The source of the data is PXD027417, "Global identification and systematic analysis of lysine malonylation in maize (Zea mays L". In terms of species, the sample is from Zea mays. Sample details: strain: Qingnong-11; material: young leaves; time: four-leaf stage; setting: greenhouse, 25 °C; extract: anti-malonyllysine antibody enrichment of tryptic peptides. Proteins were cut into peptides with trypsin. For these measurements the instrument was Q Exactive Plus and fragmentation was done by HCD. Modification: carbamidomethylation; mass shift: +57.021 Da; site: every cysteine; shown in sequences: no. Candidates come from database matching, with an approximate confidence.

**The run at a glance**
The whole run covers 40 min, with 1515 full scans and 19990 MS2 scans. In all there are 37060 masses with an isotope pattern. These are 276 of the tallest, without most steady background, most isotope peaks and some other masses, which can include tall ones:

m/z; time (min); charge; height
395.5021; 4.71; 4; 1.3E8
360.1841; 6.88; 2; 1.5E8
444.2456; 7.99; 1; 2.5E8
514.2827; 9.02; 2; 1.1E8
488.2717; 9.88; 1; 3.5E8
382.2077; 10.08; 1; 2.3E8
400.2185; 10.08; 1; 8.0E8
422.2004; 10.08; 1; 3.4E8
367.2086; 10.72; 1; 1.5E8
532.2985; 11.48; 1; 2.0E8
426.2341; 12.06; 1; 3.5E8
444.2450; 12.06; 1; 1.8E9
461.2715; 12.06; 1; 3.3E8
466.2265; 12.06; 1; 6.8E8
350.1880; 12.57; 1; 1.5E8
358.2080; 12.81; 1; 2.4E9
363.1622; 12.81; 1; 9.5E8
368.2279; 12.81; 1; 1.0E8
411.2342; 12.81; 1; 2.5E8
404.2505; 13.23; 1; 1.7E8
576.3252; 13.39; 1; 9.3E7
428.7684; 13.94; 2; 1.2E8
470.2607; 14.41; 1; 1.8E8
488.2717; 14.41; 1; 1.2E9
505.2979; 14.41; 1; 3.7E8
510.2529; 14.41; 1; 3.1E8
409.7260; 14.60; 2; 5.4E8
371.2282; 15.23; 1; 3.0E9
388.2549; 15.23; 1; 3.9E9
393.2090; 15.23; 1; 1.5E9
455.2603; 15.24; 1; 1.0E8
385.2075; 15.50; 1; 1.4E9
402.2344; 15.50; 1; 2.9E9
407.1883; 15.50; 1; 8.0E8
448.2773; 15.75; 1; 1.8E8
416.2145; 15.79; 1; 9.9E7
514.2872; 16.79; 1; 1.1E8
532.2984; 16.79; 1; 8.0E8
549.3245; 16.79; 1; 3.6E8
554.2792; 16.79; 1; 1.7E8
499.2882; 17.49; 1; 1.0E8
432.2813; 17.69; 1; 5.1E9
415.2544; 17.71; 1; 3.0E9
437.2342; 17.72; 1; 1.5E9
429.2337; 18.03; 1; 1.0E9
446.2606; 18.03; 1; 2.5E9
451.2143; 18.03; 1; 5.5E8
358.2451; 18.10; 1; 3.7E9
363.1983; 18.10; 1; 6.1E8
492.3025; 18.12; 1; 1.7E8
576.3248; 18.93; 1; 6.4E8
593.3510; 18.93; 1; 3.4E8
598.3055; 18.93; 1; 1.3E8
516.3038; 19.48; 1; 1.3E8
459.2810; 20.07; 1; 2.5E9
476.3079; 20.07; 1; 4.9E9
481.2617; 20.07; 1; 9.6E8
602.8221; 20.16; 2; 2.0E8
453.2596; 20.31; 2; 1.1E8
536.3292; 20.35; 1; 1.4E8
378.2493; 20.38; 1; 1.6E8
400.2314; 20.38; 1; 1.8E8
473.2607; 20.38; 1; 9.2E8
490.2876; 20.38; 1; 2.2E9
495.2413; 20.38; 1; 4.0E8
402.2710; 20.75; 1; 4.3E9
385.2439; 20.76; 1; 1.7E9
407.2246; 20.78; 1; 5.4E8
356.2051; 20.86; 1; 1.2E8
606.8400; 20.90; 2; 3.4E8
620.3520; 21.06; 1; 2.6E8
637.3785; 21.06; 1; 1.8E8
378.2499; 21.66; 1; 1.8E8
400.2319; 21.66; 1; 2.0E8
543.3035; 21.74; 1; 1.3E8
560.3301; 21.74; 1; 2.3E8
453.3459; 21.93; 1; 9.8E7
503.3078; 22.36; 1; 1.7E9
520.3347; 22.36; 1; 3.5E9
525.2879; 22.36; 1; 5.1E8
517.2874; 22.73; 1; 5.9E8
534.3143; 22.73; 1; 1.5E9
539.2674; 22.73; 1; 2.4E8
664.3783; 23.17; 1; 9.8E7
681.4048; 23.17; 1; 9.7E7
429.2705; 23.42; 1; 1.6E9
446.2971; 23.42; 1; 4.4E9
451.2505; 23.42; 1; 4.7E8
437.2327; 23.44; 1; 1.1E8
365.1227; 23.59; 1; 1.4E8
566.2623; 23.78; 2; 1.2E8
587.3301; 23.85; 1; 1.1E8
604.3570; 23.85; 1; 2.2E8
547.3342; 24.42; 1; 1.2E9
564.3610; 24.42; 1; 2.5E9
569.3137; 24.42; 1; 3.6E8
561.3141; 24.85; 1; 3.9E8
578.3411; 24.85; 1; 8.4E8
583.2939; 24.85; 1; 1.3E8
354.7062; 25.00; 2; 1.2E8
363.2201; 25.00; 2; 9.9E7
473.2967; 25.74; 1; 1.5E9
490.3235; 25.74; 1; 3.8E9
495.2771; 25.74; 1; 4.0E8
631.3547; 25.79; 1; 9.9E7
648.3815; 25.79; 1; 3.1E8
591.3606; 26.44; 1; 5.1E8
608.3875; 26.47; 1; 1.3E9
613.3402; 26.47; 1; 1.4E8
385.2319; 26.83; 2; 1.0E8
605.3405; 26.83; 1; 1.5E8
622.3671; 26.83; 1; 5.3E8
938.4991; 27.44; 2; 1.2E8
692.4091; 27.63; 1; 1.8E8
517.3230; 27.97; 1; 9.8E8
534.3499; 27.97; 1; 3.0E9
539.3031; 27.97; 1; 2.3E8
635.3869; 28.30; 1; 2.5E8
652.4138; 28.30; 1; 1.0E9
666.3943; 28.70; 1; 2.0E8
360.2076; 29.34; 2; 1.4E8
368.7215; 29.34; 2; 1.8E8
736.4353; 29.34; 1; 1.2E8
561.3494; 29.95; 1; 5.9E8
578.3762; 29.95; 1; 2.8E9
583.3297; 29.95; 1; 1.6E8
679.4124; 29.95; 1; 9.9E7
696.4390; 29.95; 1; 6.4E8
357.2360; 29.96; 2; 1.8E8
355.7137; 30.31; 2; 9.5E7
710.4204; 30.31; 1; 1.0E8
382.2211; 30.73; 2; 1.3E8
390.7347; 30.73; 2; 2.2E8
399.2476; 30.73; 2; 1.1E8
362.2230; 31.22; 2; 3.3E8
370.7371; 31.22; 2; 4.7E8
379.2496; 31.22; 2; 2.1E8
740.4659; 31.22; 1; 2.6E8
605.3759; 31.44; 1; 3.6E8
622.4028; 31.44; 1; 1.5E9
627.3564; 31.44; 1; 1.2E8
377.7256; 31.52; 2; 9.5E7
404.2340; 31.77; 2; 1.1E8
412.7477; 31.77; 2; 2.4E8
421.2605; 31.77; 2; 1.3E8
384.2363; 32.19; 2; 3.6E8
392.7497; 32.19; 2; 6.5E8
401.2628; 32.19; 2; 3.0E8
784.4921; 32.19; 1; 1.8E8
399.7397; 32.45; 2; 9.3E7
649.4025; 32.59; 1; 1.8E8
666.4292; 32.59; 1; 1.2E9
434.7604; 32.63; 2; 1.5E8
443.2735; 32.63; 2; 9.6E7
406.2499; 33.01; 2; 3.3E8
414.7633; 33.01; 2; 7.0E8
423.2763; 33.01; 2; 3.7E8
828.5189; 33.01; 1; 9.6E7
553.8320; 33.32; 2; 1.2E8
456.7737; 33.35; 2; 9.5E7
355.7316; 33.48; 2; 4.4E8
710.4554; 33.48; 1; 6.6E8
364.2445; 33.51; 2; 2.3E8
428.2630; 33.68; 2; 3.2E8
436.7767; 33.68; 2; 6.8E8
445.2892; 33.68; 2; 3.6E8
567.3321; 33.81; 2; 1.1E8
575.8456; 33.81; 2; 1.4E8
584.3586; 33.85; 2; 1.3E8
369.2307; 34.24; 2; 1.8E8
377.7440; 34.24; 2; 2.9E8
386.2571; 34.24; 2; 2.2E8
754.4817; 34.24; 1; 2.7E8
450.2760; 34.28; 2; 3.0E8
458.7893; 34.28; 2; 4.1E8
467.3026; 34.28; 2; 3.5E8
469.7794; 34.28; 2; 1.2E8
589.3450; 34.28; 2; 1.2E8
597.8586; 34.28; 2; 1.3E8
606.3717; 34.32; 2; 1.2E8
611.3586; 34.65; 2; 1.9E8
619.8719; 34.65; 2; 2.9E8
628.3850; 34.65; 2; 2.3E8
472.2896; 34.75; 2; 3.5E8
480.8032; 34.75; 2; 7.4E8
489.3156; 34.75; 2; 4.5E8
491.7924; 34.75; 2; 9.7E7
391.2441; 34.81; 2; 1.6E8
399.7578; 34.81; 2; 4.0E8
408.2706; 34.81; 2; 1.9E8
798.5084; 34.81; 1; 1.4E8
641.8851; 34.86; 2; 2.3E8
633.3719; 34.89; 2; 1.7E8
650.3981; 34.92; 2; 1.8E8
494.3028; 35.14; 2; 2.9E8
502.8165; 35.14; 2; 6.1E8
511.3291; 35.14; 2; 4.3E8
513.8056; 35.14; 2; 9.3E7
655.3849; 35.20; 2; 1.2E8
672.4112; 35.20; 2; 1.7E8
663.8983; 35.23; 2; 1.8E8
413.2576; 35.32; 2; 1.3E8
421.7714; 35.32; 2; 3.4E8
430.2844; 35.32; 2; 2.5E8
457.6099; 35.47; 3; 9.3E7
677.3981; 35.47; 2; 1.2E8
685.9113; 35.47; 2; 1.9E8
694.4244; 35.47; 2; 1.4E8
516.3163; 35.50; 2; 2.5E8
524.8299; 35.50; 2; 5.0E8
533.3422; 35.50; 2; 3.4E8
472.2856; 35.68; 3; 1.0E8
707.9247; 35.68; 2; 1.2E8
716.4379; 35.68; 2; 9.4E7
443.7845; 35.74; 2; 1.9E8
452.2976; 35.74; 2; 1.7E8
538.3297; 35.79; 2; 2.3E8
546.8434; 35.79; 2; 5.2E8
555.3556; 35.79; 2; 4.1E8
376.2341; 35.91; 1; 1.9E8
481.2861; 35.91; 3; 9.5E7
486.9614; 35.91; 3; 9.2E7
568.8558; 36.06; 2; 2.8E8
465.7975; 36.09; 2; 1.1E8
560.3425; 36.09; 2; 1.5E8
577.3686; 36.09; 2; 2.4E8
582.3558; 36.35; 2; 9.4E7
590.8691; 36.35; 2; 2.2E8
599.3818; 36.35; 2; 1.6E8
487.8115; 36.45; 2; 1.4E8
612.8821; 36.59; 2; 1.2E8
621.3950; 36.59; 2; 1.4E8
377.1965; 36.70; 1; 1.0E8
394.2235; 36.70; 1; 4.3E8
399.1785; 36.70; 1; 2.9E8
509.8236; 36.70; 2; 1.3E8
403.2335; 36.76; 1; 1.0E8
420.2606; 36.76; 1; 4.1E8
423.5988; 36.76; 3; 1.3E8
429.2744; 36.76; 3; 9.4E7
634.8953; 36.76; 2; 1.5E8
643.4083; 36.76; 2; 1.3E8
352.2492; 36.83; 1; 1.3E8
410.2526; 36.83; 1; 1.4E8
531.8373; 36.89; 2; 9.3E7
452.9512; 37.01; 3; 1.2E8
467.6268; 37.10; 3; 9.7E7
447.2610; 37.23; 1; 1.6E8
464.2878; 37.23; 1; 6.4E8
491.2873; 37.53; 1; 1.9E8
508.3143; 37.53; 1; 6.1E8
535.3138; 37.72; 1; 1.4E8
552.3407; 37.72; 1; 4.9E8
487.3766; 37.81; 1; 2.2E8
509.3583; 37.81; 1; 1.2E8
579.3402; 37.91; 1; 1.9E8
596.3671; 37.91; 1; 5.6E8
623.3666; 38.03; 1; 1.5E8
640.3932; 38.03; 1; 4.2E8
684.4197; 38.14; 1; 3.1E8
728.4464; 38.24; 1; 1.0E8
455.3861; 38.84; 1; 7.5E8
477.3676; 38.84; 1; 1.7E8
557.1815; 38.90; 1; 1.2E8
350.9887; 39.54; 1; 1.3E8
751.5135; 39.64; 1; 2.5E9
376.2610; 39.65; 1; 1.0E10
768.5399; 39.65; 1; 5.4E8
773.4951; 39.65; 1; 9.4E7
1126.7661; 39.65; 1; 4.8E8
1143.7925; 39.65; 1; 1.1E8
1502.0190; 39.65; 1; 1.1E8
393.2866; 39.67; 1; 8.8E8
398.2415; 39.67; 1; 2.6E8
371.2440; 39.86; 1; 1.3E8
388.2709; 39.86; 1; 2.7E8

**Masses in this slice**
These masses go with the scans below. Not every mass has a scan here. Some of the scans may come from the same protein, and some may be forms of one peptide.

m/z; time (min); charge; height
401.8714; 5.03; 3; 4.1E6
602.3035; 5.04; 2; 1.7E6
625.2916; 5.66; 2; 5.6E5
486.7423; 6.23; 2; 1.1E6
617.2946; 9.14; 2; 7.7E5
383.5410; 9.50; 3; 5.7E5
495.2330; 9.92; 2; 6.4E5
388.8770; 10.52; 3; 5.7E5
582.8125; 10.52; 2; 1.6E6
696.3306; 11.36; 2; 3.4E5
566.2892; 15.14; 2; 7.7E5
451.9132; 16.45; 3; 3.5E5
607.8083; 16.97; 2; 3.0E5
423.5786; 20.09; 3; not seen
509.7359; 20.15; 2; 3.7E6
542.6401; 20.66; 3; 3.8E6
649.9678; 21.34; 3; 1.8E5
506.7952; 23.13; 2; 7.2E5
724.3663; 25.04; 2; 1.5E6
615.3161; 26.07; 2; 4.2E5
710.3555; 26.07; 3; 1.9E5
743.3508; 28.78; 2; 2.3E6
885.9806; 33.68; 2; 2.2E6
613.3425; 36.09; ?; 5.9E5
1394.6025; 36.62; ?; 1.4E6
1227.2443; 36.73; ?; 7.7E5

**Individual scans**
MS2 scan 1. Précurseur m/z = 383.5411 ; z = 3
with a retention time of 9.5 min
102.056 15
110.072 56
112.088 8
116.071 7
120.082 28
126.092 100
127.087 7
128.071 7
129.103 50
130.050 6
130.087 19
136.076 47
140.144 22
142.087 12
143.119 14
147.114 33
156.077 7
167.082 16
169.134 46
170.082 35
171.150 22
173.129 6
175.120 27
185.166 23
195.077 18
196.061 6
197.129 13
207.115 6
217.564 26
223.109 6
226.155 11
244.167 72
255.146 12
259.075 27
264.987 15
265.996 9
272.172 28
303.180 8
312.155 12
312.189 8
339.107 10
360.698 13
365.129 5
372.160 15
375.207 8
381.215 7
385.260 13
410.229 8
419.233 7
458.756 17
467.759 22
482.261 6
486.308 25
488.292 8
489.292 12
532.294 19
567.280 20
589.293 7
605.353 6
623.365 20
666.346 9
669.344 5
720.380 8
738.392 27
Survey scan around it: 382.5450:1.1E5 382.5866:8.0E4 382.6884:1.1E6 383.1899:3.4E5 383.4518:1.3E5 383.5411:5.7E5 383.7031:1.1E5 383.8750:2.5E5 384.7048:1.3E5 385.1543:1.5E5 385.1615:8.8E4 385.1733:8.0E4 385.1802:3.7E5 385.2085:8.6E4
Marked peaks: 175.12 (y1 +R); 272.17 (y2 +P); 385.26 (y3 +L); 486.31 (y4 +T); 623.37 (y5 +H); 312.19 (y5^2); 738.39 (y6 +D); 419.23 (y7^2 +V); 467.76 (y8^2 +P); 312.16 (b2 +K[+86.0004]P); 255.15 (y2-NH3); 605.35 (y5-H2O); 303.18 (y5-H2O^2); 720.38 (y6-H2O); 360.70 (y6-H2O^2); 410.23 (y7-H2O^2); 458.76 (y8-H2O^2); 110.07 (immonium H); 112.09 (immonium R-NH3)
Possible identities: {"K[+86.0004]PVDHTLPR": "99%"}
From: non-specific serine/threonine protein kinase (LOC100037783, K7U163)

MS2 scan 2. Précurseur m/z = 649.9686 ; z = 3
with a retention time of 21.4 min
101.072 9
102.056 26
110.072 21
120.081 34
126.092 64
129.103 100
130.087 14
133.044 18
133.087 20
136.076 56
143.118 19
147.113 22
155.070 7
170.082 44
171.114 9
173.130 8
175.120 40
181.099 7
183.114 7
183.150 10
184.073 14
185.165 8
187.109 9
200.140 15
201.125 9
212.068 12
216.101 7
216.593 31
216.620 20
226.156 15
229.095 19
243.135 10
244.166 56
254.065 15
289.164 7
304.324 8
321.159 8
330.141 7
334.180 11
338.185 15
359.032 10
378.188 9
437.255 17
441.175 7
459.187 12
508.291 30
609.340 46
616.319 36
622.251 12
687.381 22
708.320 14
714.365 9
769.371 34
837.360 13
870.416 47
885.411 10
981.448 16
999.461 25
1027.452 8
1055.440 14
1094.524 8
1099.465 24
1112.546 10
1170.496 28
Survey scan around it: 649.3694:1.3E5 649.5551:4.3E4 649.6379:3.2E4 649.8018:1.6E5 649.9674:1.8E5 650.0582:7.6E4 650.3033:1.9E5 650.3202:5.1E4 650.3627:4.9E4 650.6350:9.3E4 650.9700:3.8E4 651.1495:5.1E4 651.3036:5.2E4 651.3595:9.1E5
Marked peaks: 175.12 (y1 +R); 338.19 (y2 +Y); 437.26 (y3 +V); 508.29 (y4 +A); 609.34 (y5 +T); 769.37 (y6 +C); 870.42 (y7 +T); 999.46 (y8 +E); 1112.55 (y9 +L); 229.10 (b2 +NN); 330.14 (b3 +T); 459.19 (b4 +E); 622.25 (b5 +Y); 321.16 (y2-NH3); 981.45 (y8-H2O); 212.07 (b2-NH3); 441.18 (b4-H2O); 334.18 (AVY internal); 102.06 (immonium E); 133.04 (immonium C(cam)); 136.08 (immonium Y)
Possible identities: {"NNTEYK[+86.0004]LETCTAVYR": "99%"}
From: a variant or close relative of 40S ribosomal protein S7 (Zm00014a_006692, A0A3L6DFU7)

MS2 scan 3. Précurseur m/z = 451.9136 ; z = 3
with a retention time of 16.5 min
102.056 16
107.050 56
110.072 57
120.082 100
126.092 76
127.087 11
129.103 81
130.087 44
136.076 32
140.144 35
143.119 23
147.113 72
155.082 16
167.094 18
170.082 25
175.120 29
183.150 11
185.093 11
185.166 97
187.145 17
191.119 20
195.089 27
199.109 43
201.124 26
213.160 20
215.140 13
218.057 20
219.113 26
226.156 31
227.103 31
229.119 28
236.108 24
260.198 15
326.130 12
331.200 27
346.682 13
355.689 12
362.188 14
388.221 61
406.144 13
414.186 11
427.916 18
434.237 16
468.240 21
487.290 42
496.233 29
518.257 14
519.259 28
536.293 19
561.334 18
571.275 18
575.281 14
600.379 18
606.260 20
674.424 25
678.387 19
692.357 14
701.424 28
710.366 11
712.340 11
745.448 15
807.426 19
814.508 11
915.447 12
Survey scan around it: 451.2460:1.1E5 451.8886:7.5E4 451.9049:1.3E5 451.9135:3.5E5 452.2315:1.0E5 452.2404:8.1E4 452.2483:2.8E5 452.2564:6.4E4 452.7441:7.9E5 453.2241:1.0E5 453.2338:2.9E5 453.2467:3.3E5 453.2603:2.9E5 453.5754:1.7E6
Marked peaks: 147.11 (y1 +K); 331.20 (y3 +PS); 388.22 (y4 +G); 487.29 (y5 +V); 600.38 (y6 +I); 701.42 (y7 +T); 814.51 (y8 +I); 129.10 (y1-H2O); 130.09 (y1-NH3); 326.13 (MGH internal); 110.07 (immonium H)
Possible identities: {"K[+86.0004]MGHITIVGPSK": "99%"}
From: phosphoribosylaminoimidazole carboxylase (ZEAMMB73_Zm00001d039422, A0A1D6MHA0)

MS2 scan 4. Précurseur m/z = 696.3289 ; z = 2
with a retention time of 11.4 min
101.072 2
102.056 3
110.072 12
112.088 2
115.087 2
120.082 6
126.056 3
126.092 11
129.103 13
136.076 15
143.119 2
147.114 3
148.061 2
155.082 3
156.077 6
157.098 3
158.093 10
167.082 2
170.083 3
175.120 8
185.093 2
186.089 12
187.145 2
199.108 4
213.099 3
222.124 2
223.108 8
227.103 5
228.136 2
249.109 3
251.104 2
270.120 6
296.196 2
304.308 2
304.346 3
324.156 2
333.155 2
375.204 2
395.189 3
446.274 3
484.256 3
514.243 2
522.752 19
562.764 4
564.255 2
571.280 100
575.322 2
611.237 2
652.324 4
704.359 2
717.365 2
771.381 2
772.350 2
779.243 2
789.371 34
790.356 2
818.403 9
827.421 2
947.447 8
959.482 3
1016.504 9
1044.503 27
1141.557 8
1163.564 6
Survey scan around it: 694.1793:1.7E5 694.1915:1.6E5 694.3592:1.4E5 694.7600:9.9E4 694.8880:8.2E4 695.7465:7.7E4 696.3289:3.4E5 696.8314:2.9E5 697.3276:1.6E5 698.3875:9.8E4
Marked peaks: 175.12 (y1 +R); 446.27 (y4 +IAS); 575.32 (y5 +E); 704.36 (y6 +E); 818.40 (y7 +N); 947.45 (y8 +E); 1044.50 (y9 +P); 522.75 (y9^2); 1141.56 (y10 +P); 571.28 (y10^2); 251.10 (b2 +YS); 158.09 (y1-NH3); 514.24 (y9-NH3^2); 562.76 (y10-NH3^2); 223.11 (a2); 157.10 (SP-CO internal); 167.08 (SP-H2O internal); 185.09 (SP internal); 199.11 (PE-CO internal); 227.10 (PE internal); 324.16 (PPE internal); 102.06 (immonium E); 112.09 (immonium R-NH3); 136.08 (immonium Y)
Possible identities: {"YSPPENEEIASR": "99%"}
From: Adenylate kinase, chloroplastic (ADK1, P43188)

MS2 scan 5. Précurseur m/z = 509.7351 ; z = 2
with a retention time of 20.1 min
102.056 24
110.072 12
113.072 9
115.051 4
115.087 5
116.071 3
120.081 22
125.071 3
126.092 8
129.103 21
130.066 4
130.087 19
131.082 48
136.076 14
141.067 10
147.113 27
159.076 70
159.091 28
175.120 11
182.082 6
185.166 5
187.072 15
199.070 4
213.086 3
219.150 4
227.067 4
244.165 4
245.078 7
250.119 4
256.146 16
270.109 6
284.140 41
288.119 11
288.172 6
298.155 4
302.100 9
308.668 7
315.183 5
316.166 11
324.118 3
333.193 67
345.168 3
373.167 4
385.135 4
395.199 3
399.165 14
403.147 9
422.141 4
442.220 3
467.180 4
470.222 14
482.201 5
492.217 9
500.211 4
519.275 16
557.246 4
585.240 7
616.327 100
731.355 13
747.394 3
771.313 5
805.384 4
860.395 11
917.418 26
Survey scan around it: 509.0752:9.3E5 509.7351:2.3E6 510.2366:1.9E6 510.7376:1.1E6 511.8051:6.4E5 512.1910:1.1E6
Marked peaks: 147.11 (y1 +K); 333.19 (y2 +W); 519.28 (y3 +W); 616.33 (y4 +P); 308.67 (y4^2); 731.36 (y5 +D); 860.40 (y6 +E); 917.42 (y7 +G); 159.08 (b2 +TG); 288.12 (b3 +E); 403.15 (b4 +D); 129.10 (y1-H2O); 130.09 (y1-NH3); 315.18 (y2-H2O); 316.17 (y2-NH3); 141.07 (b2-H2O); 270.11 (b3-H2O); 385.14 (b4-H2O); 131.08 (a2); 187.07 (GE internal); 213.09 (DP internal); 227.07 (ED-H2O internal); 245.08 (ED internal); 256.15 (PW-CO internal); 284.14 (PW internal); 302.10 (GED internal); 345.17 (WW-CO internal); 373.17 (WW internal); 399.17 (DPW internal); 470.22 (PWW internal); 585.24 (DPWW internal); 102.06 (immonium E); 159.09 (immonium W)
Possible identities: {"TGEDPWWK": "99%"}
From: Cytochrome b6-f complex iron-sulfur subunit, chloroplastic (Zm00014a_013218, A0A3L6EG72)

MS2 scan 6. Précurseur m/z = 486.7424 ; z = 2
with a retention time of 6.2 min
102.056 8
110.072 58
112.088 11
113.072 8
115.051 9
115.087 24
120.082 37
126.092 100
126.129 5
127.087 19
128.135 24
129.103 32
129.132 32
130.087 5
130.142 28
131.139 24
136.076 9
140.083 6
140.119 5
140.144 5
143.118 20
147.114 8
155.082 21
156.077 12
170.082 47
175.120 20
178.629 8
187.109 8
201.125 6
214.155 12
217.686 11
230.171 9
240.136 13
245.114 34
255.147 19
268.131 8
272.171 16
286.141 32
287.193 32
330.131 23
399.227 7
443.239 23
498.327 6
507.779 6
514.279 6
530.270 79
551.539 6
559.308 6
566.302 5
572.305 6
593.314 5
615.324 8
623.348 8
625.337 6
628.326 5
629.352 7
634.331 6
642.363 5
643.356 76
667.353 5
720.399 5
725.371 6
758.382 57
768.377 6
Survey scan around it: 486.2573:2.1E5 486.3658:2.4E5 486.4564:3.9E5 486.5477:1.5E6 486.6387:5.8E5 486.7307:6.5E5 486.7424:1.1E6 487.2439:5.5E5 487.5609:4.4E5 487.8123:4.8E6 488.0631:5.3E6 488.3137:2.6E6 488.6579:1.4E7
Marked peaks: 175.12 (y1 +R); 272.17 (y2 +P); 443.24 (y4 +GN); 530.27 (y5 +S); 643.36 (y6 +I); 758.38 (y7 +D); 330.13 (b2 +K[+86.0004]D); 255.15 (y2-NH3); 187.11 (a1); 112.09 (immonium R-NH3)
Possible identities: {"K[+86.0004]DISGNPR": "99%"}
From: Heat shock 70 kDa protein (HSP70, P11143)

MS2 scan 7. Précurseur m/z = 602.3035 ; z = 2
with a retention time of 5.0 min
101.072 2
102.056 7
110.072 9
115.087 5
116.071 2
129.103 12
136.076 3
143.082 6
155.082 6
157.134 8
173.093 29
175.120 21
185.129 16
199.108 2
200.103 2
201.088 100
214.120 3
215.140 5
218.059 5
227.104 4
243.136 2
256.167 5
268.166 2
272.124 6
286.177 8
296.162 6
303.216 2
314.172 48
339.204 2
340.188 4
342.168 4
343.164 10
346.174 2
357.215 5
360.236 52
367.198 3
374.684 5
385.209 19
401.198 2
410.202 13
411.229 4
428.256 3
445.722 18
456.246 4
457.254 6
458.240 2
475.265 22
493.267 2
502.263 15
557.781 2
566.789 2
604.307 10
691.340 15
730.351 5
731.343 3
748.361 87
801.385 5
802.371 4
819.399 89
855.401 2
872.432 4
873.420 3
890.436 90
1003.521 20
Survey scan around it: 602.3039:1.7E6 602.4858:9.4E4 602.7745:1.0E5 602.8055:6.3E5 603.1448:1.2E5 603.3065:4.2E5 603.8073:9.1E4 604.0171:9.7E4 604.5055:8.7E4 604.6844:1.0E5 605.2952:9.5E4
Marked peaks: 175.12 (y1 +R); 303.22 (y2 +K); 360.24 (y3 +G); 475.27 (y4 +N[+0.9840]); 604.31 (y5 +E); 691.34 (y6 +S); 346.17 (y6^2); 748.36 (y7 +G); 374.68 (y7^2); 819.40 (y8 +A); 410.20 (y8^2); 890.44 (y9 +A); 445.72 (y9^2); 1003.52 (y10 +I); 502.26 (y10^2); 566.79 (y11^2 +E); 201.09 (b2 +AE); 314.17 (b3 +I); 385.21 (b4 +A); 456.25 (b5 +A); 457.25 (y4-H2O); 458.24 (y4-NH3); 730.35 (y7-H2O); 801.39 (y8-H2O); 802.37 (y8-NH3); 401.20 (y8-H2O^2); 872.43 (y9-H2O); 557.78 (y11-H2O^2); 296.16 (b3-H2O); 367.20 (b4-H2O); 173.09 (a2); 286.18 (a3); 357.22 (a4); 428.26 (a5); 115.09 (AA-CO internal); 143.08 (AA internal); 157.13 (IA-CO internal); 185.13 (IA internal); 200.10 (AAG internal); 215.14 (EI-CO internal); 243.14 (EI internal); 256.17 (IAA internal); 102.06 (immonium E); 731.34 (y7-H2O isotope); 873.42 (y9-H2O isotope)
Possible identities: {"AEIAAGSEN[+0.9840]GKR": "99%"}
From: Adenylate kinase, chloroplastic (ADK1, P43188)

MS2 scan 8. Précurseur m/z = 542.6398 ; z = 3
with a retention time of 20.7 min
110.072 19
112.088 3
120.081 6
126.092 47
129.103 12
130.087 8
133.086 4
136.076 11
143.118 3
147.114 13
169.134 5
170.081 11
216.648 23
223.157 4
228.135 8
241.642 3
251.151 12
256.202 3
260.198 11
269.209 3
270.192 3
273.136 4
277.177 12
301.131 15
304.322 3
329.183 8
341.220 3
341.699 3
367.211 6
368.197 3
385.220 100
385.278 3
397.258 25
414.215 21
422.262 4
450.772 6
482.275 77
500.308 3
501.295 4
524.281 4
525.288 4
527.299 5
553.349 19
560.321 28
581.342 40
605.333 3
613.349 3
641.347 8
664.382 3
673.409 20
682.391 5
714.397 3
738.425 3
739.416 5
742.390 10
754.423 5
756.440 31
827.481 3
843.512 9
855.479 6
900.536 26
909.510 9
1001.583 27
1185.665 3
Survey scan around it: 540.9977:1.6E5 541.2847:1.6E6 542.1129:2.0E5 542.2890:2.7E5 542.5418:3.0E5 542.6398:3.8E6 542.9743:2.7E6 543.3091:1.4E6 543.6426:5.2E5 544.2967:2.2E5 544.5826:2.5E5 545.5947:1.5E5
Marked peaks: 147.11 (y1 +K); 260.20 (y2 +L); 397.26 (y3 +H); 560.32 (y4 +Y); 673.41 (y5 +I); 270.19 (b2 +RL); 385.22 (b3 +D); 482.28 (b4 +P); 241.64 (b4^2); 581.34 (b5 +V); 682.39 (b6 +T); 341.70 (b6^2); 739.42 (b7 +G); 129.10 (y1-H2O); 130.09 (y1-NH3); 367.21 (b3-H2O); 368.20 (b3-NH3); 664.38 (b6-H2O); 525.29 (b9-NH3^2); 553.35 (a5); 223.16 (HL-CO internal); 251.15 (HL internal); 273.14 (YH-CO internal); 301.13 (YH internal); 414.22 (IYH internal); 527.30 (IYHL internal); 110.07 (immonium H); 112.09 (immonium R-NH3); 136.08 (immonium Y)
Possible identities: {"RLDPVTGK[+86.0004]IYHLK": "99%"}
From: Adenylate kinase, chloroplastic (ADK1, P43188)

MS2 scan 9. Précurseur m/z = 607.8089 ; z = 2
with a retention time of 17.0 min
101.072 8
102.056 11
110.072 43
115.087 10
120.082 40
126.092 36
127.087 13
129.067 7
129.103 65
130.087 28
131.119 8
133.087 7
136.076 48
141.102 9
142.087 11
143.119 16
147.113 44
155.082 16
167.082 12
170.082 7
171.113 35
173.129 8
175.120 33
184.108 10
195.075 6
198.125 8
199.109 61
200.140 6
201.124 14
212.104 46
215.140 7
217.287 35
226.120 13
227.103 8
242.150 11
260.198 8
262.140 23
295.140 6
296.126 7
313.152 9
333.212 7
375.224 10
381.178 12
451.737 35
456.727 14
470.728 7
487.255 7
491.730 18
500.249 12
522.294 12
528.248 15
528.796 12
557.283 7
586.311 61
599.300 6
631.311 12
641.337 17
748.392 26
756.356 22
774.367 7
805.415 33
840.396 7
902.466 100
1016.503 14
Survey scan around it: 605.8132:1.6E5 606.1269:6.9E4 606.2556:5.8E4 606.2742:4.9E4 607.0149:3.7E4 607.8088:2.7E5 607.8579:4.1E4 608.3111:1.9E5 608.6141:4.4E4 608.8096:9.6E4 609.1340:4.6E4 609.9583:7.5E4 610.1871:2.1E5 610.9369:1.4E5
Marked peaks: 147.11 (y1 +K); 262.14 (y2 +D); 375.22 (y3 +I); 522.29 (y4 +F); 748.39 (y6 +PE); 805.42 (y7 +G); 902.47 (y8 +P); 451.74 (y8^2); 1016.50 (y9 +N); 557.28 (y10^2 +P); 199.11 (b2 +TP); 313.15 (b3 +N); 840.40 (b8); 129.10 (y1-H2O); 130.09 (y1-NH3); 500.25 (y9-NH3^2); 295.14 (b3-H2O); 296.13 (b3-NH3); 171.11 (a2); 599.30 (parent-NH3^2); 127.09 (PG-CO internal); 155.08 (PG internal); 184.11 (PN-CO internal); 212.10 (PN internal); 227.10 (PE internal); 381.18 (PGPE internal); 487.26 (PEFI internal); 528.25 (PGPEF internal); 641.34 (PGPEFI internal); 102.06 (immonium E); 120.08 (immonium F)
Possible identities: {"TPNPGPEFIDK": "99%"}
From: Chloroplastic lipocalin (CHL, A0A3L6FTB7)

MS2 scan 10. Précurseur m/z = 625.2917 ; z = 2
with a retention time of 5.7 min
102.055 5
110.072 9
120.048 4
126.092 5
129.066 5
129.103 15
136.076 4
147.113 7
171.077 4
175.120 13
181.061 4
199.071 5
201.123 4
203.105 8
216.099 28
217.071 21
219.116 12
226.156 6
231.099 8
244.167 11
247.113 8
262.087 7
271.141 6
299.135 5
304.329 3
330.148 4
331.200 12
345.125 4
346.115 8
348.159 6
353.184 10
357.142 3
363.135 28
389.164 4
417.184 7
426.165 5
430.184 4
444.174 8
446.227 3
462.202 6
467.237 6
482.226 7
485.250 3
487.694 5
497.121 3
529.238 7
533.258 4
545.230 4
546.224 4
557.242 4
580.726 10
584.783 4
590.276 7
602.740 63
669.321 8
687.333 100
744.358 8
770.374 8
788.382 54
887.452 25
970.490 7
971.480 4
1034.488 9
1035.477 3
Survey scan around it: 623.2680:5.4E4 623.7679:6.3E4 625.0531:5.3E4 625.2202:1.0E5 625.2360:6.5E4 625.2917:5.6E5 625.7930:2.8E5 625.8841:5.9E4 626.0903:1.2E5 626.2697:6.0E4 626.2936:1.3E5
Marked peaks: 147.11 (y1 +K); 244.17 (y2 +P); 331.20 (y3 +S); 446.23 (y4 +D); 533.26 (y5 +S); 590.28 (y6 +G); 687.33 (y7 +P); 788.38 (y8 +T); 887.45 (y9 +V); 1034.49 (y10 +M[+15.9949]); 216.10 (b2 +TN); 363.14 (b3 +M[+15.9949]); 462.20 (b4 +V); 129.10 (y1-H2O); 226.16 (y2-H2O); 669.32 (y7-H2O); 770.37 (y8-H2O); 970.49 (y10-CH4SO); 199.07 (b2-NH3); 299.14 (b3-CH4SO); 345.13 (b3-H2O); 546.22 (b5-NH3); 201.12 (VT internal); 219.12 (M[+15.9949]V-CO internal); 247.11 (M[+15.9949]V internal); 262.09 (NM[+15.9949] internal); 330.15 (M[+15.9949]VT-H2O internal); 348.16 (M[+15.9949]VT internal); 357.14 (PGSD internal); 444.17 (PGSDS internal); 971.48 (y10-CH4SO isotope); 1035.48 (y10 isotope)
Possible identities: {"TNM[+15.9949]VTPGSDSPK": "99%"}
From: fructose-bisphosphate aldolase (LOC100274515, B6SSU6)

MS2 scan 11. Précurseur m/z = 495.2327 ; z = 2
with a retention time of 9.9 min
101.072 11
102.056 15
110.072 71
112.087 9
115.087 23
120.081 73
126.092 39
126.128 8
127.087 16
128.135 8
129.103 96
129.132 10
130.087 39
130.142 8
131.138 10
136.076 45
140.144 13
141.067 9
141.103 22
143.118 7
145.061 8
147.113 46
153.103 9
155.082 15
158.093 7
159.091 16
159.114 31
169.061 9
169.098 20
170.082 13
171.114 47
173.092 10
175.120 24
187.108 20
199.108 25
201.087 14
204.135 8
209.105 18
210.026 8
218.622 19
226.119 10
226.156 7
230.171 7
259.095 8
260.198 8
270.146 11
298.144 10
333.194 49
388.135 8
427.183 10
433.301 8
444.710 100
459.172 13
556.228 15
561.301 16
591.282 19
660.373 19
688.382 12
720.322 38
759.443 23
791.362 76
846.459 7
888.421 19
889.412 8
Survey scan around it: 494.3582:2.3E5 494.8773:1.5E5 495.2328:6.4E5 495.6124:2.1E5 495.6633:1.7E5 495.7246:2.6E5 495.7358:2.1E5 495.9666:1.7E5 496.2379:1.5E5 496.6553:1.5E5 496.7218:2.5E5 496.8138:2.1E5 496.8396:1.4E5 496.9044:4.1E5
Marked peaks: 147.11 (y1 +K); 333.19 (y2 +W); 591.28 (y4 +EE); 720.32 (y5 +E); 791.36 (y6 +A); 888.42 (y7 +P); 444.71 (y7^2); 199.11 (b2 +TP); 270.15 (b3 +A); 129.10 (y1-H2O); 130.09 (y1-NH3); 171.11 (a2); 298.14 (PAE internal); 388.14 (EEE internal); 427.18 (PAEE internal); 459.17 (AEEE internal); 556.23 (PAEEE internal); 102.06 (immonium E); 159.09 (immonium W); 889.41 (y7 isotope)
Possible identities: {"TPAEEEWK": "99%"}
From: Rhodanese-like domain-containing protein 14, chloroplastic (At4g27700, A0A3L6E2Y3)

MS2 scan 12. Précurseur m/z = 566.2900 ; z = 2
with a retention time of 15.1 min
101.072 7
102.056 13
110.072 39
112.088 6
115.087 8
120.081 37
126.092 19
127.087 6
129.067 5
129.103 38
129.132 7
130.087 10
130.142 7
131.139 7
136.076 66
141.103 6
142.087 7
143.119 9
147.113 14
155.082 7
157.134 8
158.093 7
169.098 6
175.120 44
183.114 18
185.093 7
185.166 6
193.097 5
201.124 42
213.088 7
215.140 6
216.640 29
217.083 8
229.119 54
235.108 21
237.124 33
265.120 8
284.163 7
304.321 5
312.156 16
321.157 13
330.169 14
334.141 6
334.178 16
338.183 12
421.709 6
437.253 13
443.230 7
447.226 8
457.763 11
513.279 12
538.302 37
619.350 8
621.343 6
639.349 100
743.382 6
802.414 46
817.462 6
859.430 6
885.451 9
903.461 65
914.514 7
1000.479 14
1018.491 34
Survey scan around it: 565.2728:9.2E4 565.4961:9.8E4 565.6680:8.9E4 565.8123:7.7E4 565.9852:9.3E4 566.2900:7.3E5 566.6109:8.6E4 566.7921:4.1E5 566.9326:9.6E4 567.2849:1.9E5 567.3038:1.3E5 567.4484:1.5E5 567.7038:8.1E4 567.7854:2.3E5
Marked peaks: 175.12 (y1 +R); 338.18 (y2 +Y); 437.25 (y3 +V); 538.30 (y4 +T); 639.35 (y5 +T); 802.41 (y6 +Y); 903.46 (y7 +T); 1018.49 (y8 +D); 229.12 (b2 +LD); 330.17 (b3 +T); 158.09 (y1-NH3); 321.16 (y2-NH3); 621.34 (y5-H2O); 885.45 (y7-H2O); 443.23 (y7-H2O^2); 1000.48 (y8-H2O); 312.16 (b3-H2O); 201.12 (a2); 217.08 (DT internal); 237.12 (TY-CO internal); 265.12 (TY internal); 112.09 (immonium R-NH3); 136.08 (immonium Y)
Possible identities: {"LDTYTTVYR": "99%"}
From: 40S ribosomal protein S7 (Zm00014a_006692, A0A3L6DFU7)

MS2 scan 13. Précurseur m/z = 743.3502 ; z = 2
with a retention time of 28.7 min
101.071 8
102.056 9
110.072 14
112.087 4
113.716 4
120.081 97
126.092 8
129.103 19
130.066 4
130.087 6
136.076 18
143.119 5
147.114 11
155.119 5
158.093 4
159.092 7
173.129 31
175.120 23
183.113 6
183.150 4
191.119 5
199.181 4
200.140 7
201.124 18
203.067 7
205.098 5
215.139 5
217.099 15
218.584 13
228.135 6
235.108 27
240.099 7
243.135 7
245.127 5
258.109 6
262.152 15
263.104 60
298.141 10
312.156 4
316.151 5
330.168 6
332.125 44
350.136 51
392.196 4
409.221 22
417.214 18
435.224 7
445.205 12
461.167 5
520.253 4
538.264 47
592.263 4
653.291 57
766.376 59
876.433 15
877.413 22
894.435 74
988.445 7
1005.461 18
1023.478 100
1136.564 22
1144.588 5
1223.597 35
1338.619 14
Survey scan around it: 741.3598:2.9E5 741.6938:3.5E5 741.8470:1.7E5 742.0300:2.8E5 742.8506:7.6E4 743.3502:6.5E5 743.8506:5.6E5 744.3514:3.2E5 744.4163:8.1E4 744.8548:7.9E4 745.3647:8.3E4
Marked peaks: 175.12 (y1 +R); 262.15 (y2 +S); 409.22 (y3 +F); 538.26 (y4 +E); 653.29 (y5 +D); 766.38 (y6 +L); 894.44 (y7 +Q); 1023.48 (y8 +E); 1136.56 (y9 +L); 1223.60 (y10 +S); 1338.62 (y11 +D); 263.10 (b2 +FD); 350.14 (b3 +S); 592.26 (b5 +LE); 158.09 (y1-NH3); 245.13 (y2-NH3); 392.20 (y3-NH3); 520.25 (y4-H2O); 876.43 (y7-H2O); 877.41 (y7-NH3); 1005.46 (y8-H2O); 332.13 (b3-H2O); 445.21 (b4-H2O); 235.11 (a2); 173.13 (SL-CO internal); 183.11 (SL-H2O internal); 201.12 (SL internal); 203.07 (DS internal); 215.14 (LE-CO internal); 240.10 (EQ-H2O internal); 243.14 (LE internal); 258.11 (EQ internal); 298.14 (DSL-H2O internal); 312.16 (SLE-H2O internal); 316.15 (DSL internal); 330.17 (SLE internal); 101.07 (immonium Q); 102.06 (immonium E); 112.09 (immonium R-NH3); 120.08 (immonium F)
Possible identities: {"FDSLEQLDEFSR": "99%"}
From: Cytochrome b559 subunit alpha (psbE, P69388)

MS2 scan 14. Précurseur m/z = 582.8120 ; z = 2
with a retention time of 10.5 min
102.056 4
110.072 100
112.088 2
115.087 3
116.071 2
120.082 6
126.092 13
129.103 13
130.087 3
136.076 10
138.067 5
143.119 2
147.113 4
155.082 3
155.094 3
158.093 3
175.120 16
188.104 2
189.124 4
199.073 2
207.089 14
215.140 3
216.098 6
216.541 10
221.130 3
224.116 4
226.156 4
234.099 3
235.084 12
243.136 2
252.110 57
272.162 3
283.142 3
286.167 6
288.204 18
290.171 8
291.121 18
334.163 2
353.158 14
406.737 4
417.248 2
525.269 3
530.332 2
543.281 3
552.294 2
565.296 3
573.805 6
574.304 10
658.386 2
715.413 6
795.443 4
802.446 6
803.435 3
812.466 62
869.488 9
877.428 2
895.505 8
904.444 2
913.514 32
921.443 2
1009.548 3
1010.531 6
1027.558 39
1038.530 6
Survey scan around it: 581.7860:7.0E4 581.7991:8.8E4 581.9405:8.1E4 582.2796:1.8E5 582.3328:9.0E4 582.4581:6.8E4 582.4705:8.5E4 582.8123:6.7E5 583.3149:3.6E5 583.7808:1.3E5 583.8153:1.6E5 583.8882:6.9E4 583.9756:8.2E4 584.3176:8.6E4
Marked peaks: 175.12 (y1 +R); 288.20 (y2 +L); 417.25 (y3 +E); 530.33 (y4 +L); 658.39 (y5 +Q); 715.41 (y6 +G); 812.47 (y7 +P); 406.74 (y7^2); 913.51 (y8 +T); 1027.56 (y9 +N); 252.11 (b2 +HN); 353.16 (b3 +T); 877.43 (b8); 158.09 (y1-NH3); 795.44 (y7-NH3); 895.51 (y8-H2O); 1009.55 (y9-H2O); 1010.53 (y9-NH3); 234.10 (b2-H2O); 235.08 (b2-NH3); 224.12 (a2); 573.81 (parent-H2O^2); 574.30 (parent-NH3^2); 155.08 (PG internal); 188.10 (NT-CO internal); 215.14 (LE-CO internal); 216.10 (NT internal); 243.14 (LE internal); 283.14 (PGQ internal); 525.27 (PGQLE internal); 102.06 (immonium E); 110.07 (immonium H); 112.09 (immonium R-NH3)
Possible identities: {"HNTPGQLELR": "99%"}
From: Large ribosomal subunit protein bL33c (rpl33, P25461)

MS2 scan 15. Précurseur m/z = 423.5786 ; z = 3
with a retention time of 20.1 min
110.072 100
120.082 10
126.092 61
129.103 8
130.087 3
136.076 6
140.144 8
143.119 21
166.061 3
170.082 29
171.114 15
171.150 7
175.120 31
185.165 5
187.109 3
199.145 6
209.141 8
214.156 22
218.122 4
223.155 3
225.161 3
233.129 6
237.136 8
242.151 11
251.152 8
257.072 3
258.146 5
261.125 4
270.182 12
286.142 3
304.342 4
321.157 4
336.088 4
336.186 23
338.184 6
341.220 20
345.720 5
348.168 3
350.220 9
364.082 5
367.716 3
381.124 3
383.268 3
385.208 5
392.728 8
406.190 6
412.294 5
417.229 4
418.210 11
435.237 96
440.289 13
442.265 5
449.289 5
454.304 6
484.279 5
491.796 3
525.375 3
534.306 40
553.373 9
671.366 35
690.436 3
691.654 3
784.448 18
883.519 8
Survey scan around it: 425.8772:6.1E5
Marked peaks: 175.12 (y1 +R); 338.18 (y2 +Y); 435.24 (y3 +P); 218.12 (y3^2); 534.31 (y4 +V); 671.37 (y5 +H); 336.19 (y5^2); 784.45 (y6 +I); 392.73 (y6^2); 883.52 (y7 +V); 442.27 (y7^2); 491.80 (y8^2 +V); 286.14 (b2 +K[+86.0004]A); 385.21 (b3 +V); 484.28 (b4 +V); 367.72 (b6^2 +IH); 321.16 (y2-NH3); 417.23 (y3-H2O); 418.21 (y3-NH3); 187.11 (a1); 258.15 (a2); 143.12 (AV-CO internal); 171.11 (AV internal); 171.15 (VV-CO internal); 199.15 (VV internal); 209.14 (HV-CO internal); 223.16 (IH-CO internal); 233.13 (PY-CO internal); 237.14 (HV internal); 251.15 (IH internal); 261.13 (PY internal); 270.18 (AVV internal); 350.22 (VIH internal); 383.27 (AVVI internal); 449.29 (VVIH internal); 110.07 (immonium H); 136.08 (immonium Y)
Possible identities: {"K[+86.0004]AVVIHVPYR picked at isotope +1": "90%"}
From: 40S ribosomal protein S7 (Zm00014a_006692, A0A3L6DFU7)

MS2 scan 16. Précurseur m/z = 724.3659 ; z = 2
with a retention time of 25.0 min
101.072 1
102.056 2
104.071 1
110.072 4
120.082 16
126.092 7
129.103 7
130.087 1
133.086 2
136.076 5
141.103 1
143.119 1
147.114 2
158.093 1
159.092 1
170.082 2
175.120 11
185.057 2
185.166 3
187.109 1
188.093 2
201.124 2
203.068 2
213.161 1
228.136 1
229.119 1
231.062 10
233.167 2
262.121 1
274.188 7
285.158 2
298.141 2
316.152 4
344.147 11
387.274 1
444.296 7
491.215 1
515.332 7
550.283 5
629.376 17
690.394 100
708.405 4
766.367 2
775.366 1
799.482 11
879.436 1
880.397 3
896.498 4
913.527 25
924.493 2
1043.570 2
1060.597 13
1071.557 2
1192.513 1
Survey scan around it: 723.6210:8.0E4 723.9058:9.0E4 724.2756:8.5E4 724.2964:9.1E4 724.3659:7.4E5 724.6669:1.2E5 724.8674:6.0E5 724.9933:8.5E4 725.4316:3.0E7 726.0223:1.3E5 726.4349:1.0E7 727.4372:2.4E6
Marked peaks: 175.12 (y1 +R); 274.19 (y2 +V); 387.27 (y3 +I); 444.30 (y4 +G); 515.33 (y5 +A); 629.38 (y6 +N); 231.06 (b2 +DD); 344.15 (b3 +L); 491.22 (b4 +F); 158.09 (y1-NH3); 203.07 (a2); 316.15 (a3); 120.08 (immonium F)
Possible identities: {"DDLFNK[+86.0004]NAGIVR": "99%"}
From: Malate dehydrogenase (LOC100282134, A0A1D6L6A9)

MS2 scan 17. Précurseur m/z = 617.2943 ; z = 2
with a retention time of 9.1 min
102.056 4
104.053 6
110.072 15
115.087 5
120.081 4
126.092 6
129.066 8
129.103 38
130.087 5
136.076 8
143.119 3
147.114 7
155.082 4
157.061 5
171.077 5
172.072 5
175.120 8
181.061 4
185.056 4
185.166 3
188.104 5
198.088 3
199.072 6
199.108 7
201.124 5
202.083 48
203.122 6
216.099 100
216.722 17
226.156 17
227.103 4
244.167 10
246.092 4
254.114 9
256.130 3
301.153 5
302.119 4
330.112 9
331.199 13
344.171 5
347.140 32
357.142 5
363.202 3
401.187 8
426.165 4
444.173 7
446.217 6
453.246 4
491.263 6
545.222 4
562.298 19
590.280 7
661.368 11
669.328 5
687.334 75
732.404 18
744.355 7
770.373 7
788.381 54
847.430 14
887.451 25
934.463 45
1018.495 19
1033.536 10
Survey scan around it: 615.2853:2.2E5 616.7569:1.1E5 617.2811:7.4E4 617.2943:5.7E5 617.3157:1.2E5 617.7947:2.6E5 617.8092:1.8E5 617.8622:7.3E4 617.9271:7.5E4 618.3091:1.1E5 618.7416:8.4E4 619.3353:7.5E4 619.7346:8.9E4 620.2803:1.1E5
Compared with scan 10, this peptide measures about 15.99 Da lighter. Shared peaks include that scan's b2, y1, y2, y3, y6, y7 and y9. Shifted by that mass: scan 10's b3 to 347.14, y10 to 1018.50.
Marked peaks: 147.11 (y1 +K); 244.17 (y2 +P); 331.20 (y3 +S); 590.28 (y6 +GSD); 687.33 (y7 +P); 344.17 (y7^2); 887.45 (y9 +VT); 1018.50 (y10 +M); 216.10 (b2 +TN); 347.14 (b3 +M); 129.10 (y1-H2O); 130.09 (y1-NH3); 226.16 (y2-H2O); 669.33 (y7-H2O); 198.09 (b2-H2O); 199.07 (b2-NH3); 330.11 (b3-NH3); 188.10 (a2); 155.08 (PG internal); 199.11 (TP internal); 201.12 (VT internal); 246.09 (NM internal); 256.13 (TPG internal); 357.14 (PGSD internal); 444.17 (PGSDS internal); 104.05 (immonium M)
Possible identities: {"TNMVTPGSDSPK": "99%"}
From: fructose-bisphosphate aldolase (LOC100274515, B6SSU6)

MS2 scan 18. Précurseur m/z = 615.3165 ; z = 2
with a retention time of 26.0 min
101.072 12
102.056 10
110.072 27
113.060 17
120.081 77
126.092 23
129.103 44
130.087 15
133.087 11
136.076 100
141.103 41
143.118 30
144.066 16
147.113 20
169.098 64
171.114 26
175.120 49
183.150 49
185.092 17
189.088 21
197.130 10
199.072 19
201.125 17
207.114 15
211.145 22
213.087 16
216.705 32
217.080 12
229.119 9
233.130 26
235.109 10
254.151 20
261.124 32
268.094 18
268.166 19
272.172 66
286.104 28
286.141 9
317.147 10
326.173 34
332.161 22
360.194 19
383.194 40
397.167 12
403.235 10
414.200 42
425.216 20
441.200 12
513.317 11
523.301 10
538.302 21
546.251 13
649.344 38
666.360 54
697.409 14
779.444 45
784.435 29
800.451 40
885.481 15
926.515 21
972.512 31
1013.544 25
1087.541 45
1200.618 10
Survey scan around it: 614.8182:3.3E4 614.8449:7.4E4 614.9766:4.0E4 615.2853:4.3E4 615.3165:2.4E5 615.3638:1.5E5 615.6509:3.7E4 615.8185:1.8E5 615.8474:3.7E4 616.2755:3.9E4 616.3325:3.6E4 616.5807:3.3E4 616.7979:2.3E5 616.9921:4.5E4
Marked peaks: 175.12 (y1 +R); 425.22 (y3 +YS); 538.30 (y4 +I); 666.36 (y5 +Q); 779.44 (y6 +I); 926.52 (y7 +F); 1013.54 (y8 +S); 217.08 (b2 +DT); 199.07 (b2-H2O); 286.10 (b3-H2O); 189.09 (a2); 101.07 (immonium Q); 120.08 (immonium F); 136.08 (immonium Y)
Possible identities: {"DTSFIQIYSR": "99%"}
From: Chloroplastic lipocalin (CHL, A0A3L6FTB7)

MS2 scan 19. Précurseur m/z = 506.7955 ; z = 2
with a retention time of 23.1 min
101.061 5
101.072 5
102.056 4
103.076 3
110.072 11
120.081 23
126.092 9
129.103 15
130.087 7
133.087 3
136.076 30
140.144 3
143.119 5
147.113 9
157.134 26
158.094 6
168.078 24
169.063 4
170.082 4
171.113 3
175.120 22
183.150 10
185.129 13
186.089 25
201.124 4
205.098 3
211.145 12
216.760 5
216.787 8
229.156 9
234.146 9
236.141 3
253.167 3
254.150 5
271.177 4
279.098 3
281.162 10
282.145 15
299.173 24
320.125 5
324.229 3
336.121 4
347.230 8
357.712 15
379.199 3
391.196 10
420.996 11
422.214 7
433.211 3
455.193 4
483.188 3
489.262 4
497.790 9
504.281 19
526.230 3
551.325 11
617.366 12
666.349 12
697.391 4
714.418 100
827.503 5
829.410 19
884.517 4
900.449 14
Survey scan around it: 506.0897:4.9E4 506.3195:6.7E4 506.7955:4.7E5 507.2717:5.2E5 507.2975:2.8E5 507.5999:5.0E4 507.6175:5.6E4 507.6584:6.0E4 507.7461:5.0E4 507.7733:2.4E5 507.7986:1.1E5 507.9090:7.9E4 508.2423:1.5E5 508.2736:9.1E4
Marked peaks: 175.12 (y1 +R); 391.20 (y3 +TD); 504.28 (y4 +I); 617.37 (y5 +L); 714.42 (y6 +P); 357.71 (y6^2); 827.50 (y7 +I); 884.52 (y8 +G); 186.09 (b2 +QG); 299.17 (b3 +I); 697.39 (y6-NH3); 168.08 (b2-H2O); 169.06 (b2-NH3); 281.16 (b3-H2O); 282.15 (b3-NH3); 379.20 (b4-NH3); 101.07 (a1); 158.09 (a2); 271.18 (a3); 497.79 (parent-H2O^2); 143.12 (GI-CO internal); 171.11 (GI internal); 183.15 (IP-CO internal); 211.15 (IP internal); 324.23 (IPL internal)
Possible identities: {"QGIPLITDR": "99%"}
From: Cytochrome b559 subunit alpha (psbE, P69388)

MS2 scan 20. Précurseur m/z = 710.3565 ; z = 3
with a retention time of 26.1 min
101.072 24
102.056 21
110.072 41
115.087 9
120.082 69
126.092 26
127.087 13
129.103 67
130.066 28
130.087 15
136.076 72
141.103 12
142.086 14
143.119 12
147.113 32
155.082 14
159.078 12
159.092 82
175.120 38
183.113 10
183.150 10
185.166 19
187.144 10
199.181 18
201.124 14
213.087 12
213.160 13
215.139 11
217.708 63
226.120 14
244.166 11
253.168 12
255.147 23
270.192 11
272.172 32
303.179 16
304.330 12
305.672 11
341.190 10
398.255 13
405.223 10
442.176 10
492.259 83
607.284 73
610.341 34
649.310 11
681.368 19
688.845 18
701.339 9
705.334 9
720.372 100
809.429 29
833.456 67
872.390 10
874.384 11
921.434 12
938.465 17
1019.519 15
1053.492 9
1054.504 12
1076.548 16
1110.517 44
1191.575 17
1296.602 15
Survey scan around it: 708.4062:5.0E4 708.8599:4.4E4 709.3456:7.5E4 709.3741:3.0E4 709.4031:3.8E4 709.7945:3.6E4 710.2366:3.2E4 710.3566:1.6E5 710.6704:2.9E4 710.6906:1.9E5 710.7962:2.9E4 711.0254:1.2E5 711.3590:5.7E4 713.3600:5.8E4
Marked peaks: 175.12 (y1 +R); 272.17 (y2 +P); 492.26 (y4 +GY); 607.28 (y5 +D); 720.37 (y6 +L); 833.46 (y7 +L); 1019.52 (y8 +W); 1076.55 (y9 +G); 1191.58 (y10 +N[+0.9840]); 270.19 (b2 +LR); 398.26 (b3 +Q); 610.34 (b5 +PD); 305.67 (b5^2); 681.37 (b6 +A); 341.19 (b6^2); 809.43 (b7 +Q); 405.22 (b7^2); 938.47 (b8 +E); 1053.49 (b9 +N[+0.9840]); 1110.52 (b10 +G); 1296.60 (b11 +W); 705.33 (b12^2 +L); 255.15 (y2-NH3); 253.17 (b2-NH3); 127.09 (b2-NH3^2); 921.43 (b8-NH3); 213.09 (PD internal); 226.12 (QP internal); 101.07 (immonium Q); 102.06 (immonium E); 136.08 (immonium Y); 159.09 (immonium W); 1054.50 (b9 isotope)
Possible identities: {"LRQPDAQEN[+0.9840]GWLLDGYPR": "99%"}
From: Adenylate kinase, chloroplastic (ADK1, P43188)

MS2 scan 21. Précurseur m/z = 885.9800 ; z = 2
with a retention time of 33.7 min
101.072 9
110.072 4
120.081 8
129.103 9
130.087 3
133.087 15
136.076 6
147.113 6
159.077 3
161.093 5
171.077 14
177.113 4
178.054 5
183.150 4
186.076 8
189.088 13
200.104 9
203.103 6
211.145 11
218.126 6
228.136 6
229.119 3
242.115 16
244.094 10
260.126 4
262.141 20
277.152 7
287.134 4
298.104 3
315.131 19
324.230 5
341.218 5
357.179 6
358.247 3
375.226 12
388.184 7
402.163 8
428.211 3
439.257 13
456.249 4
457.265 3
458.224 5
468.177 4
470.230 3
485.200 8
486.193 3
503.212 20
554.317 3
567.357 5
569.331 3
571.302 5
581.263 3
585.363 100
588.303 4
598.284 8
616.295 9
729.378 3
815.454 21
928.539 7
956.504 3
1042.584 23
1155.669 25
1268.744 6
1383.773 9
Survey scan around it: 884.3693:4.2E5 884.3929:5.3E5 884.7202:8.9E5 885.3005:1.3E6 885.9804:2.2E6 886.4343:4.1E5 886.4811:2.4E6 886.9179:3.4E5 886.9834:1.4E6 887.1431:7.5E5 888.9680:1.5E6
Marked peaks: 1155.67 (y10); 189.09 (b2 +ST); 260.13 (b3 +A); 357.18 (b4 +P); 456.25 (b5 +V); 569.33 (y10-H2O^2); 171.08 (b2-H2O); 242.12 (b3-H2O); 161.09 (a2); 101.07 (immonium Q); 110.07 (immonium H)
Possible identities: {"STAPVASHIQTSTLLSR picked at isotope +2": "75%", "STAPVASHIQ[+0.9840]TSTLLSR picked at isotope +1": "10%"}
The 1 Da shift has two readings: isotope or deamidation.
From: MATH domain-containing protein (LOC100381713, A0A804Q1S1)

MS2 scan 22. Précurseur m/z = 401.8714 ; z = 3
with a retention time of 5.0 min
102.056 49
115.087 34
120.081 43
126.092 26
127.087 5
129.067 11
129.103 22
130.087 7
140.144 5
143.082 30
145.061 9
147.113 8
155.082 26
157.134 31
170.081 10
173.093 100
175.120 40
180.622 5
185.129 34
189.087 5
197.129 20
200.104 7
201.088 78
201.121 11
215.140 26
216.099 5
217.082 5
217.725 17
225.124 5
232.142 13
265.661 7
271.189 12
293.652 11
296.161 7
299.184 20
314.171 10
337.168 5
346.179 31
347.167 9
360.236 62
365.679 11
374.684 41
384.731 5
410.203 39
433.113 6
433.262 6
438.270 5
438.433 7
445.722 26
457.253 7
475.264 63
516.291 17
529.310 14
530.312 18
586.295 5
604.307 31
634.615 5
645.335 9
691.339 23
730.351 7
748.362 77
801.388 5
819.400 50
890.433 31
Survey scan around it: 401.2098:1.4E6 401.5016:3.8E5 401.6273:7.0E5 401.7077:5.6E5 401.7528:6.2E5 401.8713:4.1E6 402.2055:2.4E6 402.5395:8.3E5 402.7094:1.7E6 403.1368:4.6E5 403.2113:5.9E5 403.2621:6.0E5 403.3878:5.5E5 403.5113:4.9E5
The same neutral mass as scan 7, at another charge and at about the same time. Shared peaks include that scan's y5, y6, y7, y7^2, y8, y8^2, y9 and y9^2.
Marked peaks: 175.12 (y1 +R); 360.24 (y3 +GK); 180.62 (y3^2); 475.26 (y4 +N[+0.9840]); 604.31 (y5 +E); 691.34 (y6 +S); 748.36 (y7 +G); 374.68 (y7^2); 819.40 (y8 +A); 410.20 (y8^2); 890.43 (y9 +A); 445.72 (y9^2); 201.09 (b2 +AE); 314.17 (b3 +I); 457.25 (y4-H2O); 586.30 (y5-H2O); 293.65 (y5-H2O^2); 337.17 (y6-H2O^2); 730.35 (y7-H2O); 365.68 (y7-H2O^2); 801.39 (y8-H2O); 296.16 (b3-H2O); 173.09 (a2); 115.09 (AA-CO internal); 129.07 (AG internal); 143.08 (AA internal); 145.06 (GS internal); 157.13 (IA-CO internal); 185.13 (IA internal); 189.09 (SE-CO internal); 200.10 (AAG internal); 216.10 (AGS internal); 217.08 (SE internal); 102.06 (immonium E)
Possible identities: {"AEIAAGSEN[+0.9840]GKR": "99%"}
From: Adenylate kinase, chloroplastic (ADK1, P43188)

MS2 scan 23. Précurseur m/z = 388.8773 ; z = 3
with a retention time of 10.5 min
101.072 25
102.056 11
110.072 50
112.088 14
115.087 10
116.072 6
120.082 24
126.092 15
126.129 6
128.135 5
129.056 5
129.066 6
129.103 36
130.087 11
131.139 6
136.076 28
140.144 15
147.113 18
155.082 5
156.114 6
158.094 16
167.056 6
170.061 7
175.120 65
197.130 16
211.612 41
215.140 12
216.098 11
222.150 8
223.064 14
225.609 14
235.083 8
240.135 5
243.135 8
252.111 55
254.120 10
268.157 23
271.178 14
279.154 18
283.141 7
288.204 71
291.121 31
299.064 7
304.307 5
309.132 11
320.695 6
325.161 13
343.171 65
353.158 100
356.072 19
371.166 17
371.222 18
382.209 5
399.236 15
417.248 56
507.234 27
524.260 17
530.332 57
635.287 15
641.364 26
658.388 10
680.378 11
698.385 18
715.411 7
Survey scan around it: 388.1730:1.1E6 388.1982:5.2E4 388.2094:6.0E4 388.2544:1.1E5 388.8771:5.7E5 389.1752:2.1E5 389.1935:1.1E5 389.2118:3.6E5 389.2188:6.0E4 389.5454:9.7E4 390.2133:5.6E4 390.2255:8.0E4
The same neutral mass as scan 14, in a different charge state and at about the same time. Recurring here: that scan's b2, b3, y1, y2, y3, y4, y5 and y6.
Marked peaks: 175.12 (y1 +R); 288.20 (y2 +L); 417.25 (y3 +E); 530.33 (y4 +L); 658.39 (y5 +Q); 715.41 (y6 +G); 252.11 (b2 +HN); 353.16 (b3 +T); 225.61 (b4^2 +P); 507.23 (b5 +G); 254.12 (b5^2); 635.29 (b6 +Q); 158.09 (y1-NH3); 271.18 (y2-NH3); 399.24 (y3-H2O); 641.36 (y5-NH3); 320.70 (y5-H2O^2); 698.39 (y6-NH3); 235.08 (b2-NH3); 325.16 (a3); 155.08 (PG internal); 215.14 (LE-CO internal); 216.10 (NT internal); 243.14 (LE internal); 283.14 (PGQ internal); 101.07 (immonium Q); 102.06 (immonium E); 110.07 (immonium H); 112.09 (immonium R-NH3)
Possible identities: {"HNTPGQLELR": "99%"}
From: Large ribosomal subunit protein bL33c (rpl33, P25461)

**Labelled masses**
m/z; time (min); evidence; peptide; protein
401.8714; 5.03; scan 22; AEIAAGSEN[+0.9840]GKR; ADK1
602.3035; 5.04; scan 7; AEIAAGSEN[+0.9840]GKR; ADK1
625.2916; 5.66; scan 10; TNM[+15.9949]VTPGSDSPK; fructose-bisphosphate aldolase (B6SSU6)
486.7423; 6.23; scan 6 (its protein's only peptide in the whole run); K[+86.0004]DISGNPR; HSP70 (rests on one peptide)
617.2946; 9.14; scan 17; TNMVTPGSDSPK; fructose-bisphosphate aldolase (B6SSU6)
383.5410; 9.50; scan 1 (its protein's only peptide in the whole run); K[+86.0004]PVDHTLPR; non-specific serine/threonine protein kinase (K7U163) (rests on one peptide)
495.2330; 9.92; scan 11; TPAEEEWK; Rhodanese-like domain-containing protein 14, chloroplastic (A0A3L6E2Y3)
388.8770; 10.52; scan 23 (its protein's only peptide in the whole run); HNTPGQLELR; rpl33 (rests on one peptide)
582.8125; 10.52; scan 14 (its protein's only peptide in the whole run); HNTPGQLELR; rpl33 (rests on one peptide)
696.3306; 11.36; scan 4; YSPPENEEIASR; ADK1
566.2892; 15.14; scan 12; LDTYTTVYR; 40S ribosomal protein S7 (A0A3L6DFU7)
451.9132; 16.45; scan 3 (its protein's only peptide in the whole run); K[+86.0004]MGHITIVGPSK; phosphoribosylaminoimidazole carboxylase (A0A1D6MHA0) (rests on one peptide)
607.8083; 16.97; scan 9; TPNPGPEFIDK; CHL
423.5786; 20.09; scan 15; K[+86.0004]AVVIHVPYR picked at isotope +1; 40S ribosomal protein S7 (A0A3L6DFU7)
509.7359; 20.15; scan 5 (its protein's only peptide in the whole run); TGEDPWWK; Cytochrome b6-f complex iron-sulfur subunit, chloroplastic (A0A3L6EG72) (rests on one peptide)
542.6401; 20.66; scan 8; RLDPVTGK[+86.0004]IYHLK; ADK1
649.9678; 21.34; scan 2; NNTEYK[+86.0004]LETCTAVYR; a variant or close relative of 40S ribosomal protein S7 (A0A3L6DFU7)
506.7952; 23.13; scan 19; QGIPLITDR; psbE
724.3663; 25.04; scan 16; DDLFNK[+86.0004]NAGIVR; Malate dehydrogenase (A0A1D6L6A9)
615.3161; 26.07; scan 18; DTSFIQIYSR; CHL
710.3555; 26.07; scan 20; LRQPDAQEN[+0.9840]GWLLDGYPR; ADK1
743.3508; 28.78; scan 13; FDSLEQLDEFSR; psbE
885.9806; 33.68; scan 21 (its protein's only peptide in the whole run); STAPVASHIQTSTLLSR picked at isotope +2 (uncertain); MATH domain-containing protein (A0A804Q1S1) (rests on one peptide)
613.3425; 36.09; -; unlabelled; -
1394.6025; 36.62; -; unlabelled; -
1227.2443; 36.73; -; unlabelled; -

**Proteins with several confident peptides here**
- Scans 2, 12 and 15: 3 peptides of 40S ribosomal protein S7 (Zm00014a_006692, A0A3L6DFU7) or of its close relatives.
- Scans 4, 7, 8, 20 and 22: 4 peptides of Adenylate kinase, chloroplastic (ADK1, P43188). These scans cover residues 42-53, 77-94 and 130-154 of its 222 residues.
- Scans 9 and 18: 2 peptides of Chloroplastic lipocalin (CHL, A0A3L6FTB7). These scans cover residues 243-263 of its 340 residues.
- Scans 13 and 19: 2 peptides of Cytochrome b559 subunit alpha (psbE, P69388). These scans cover residues 61-81 of its 83 residues.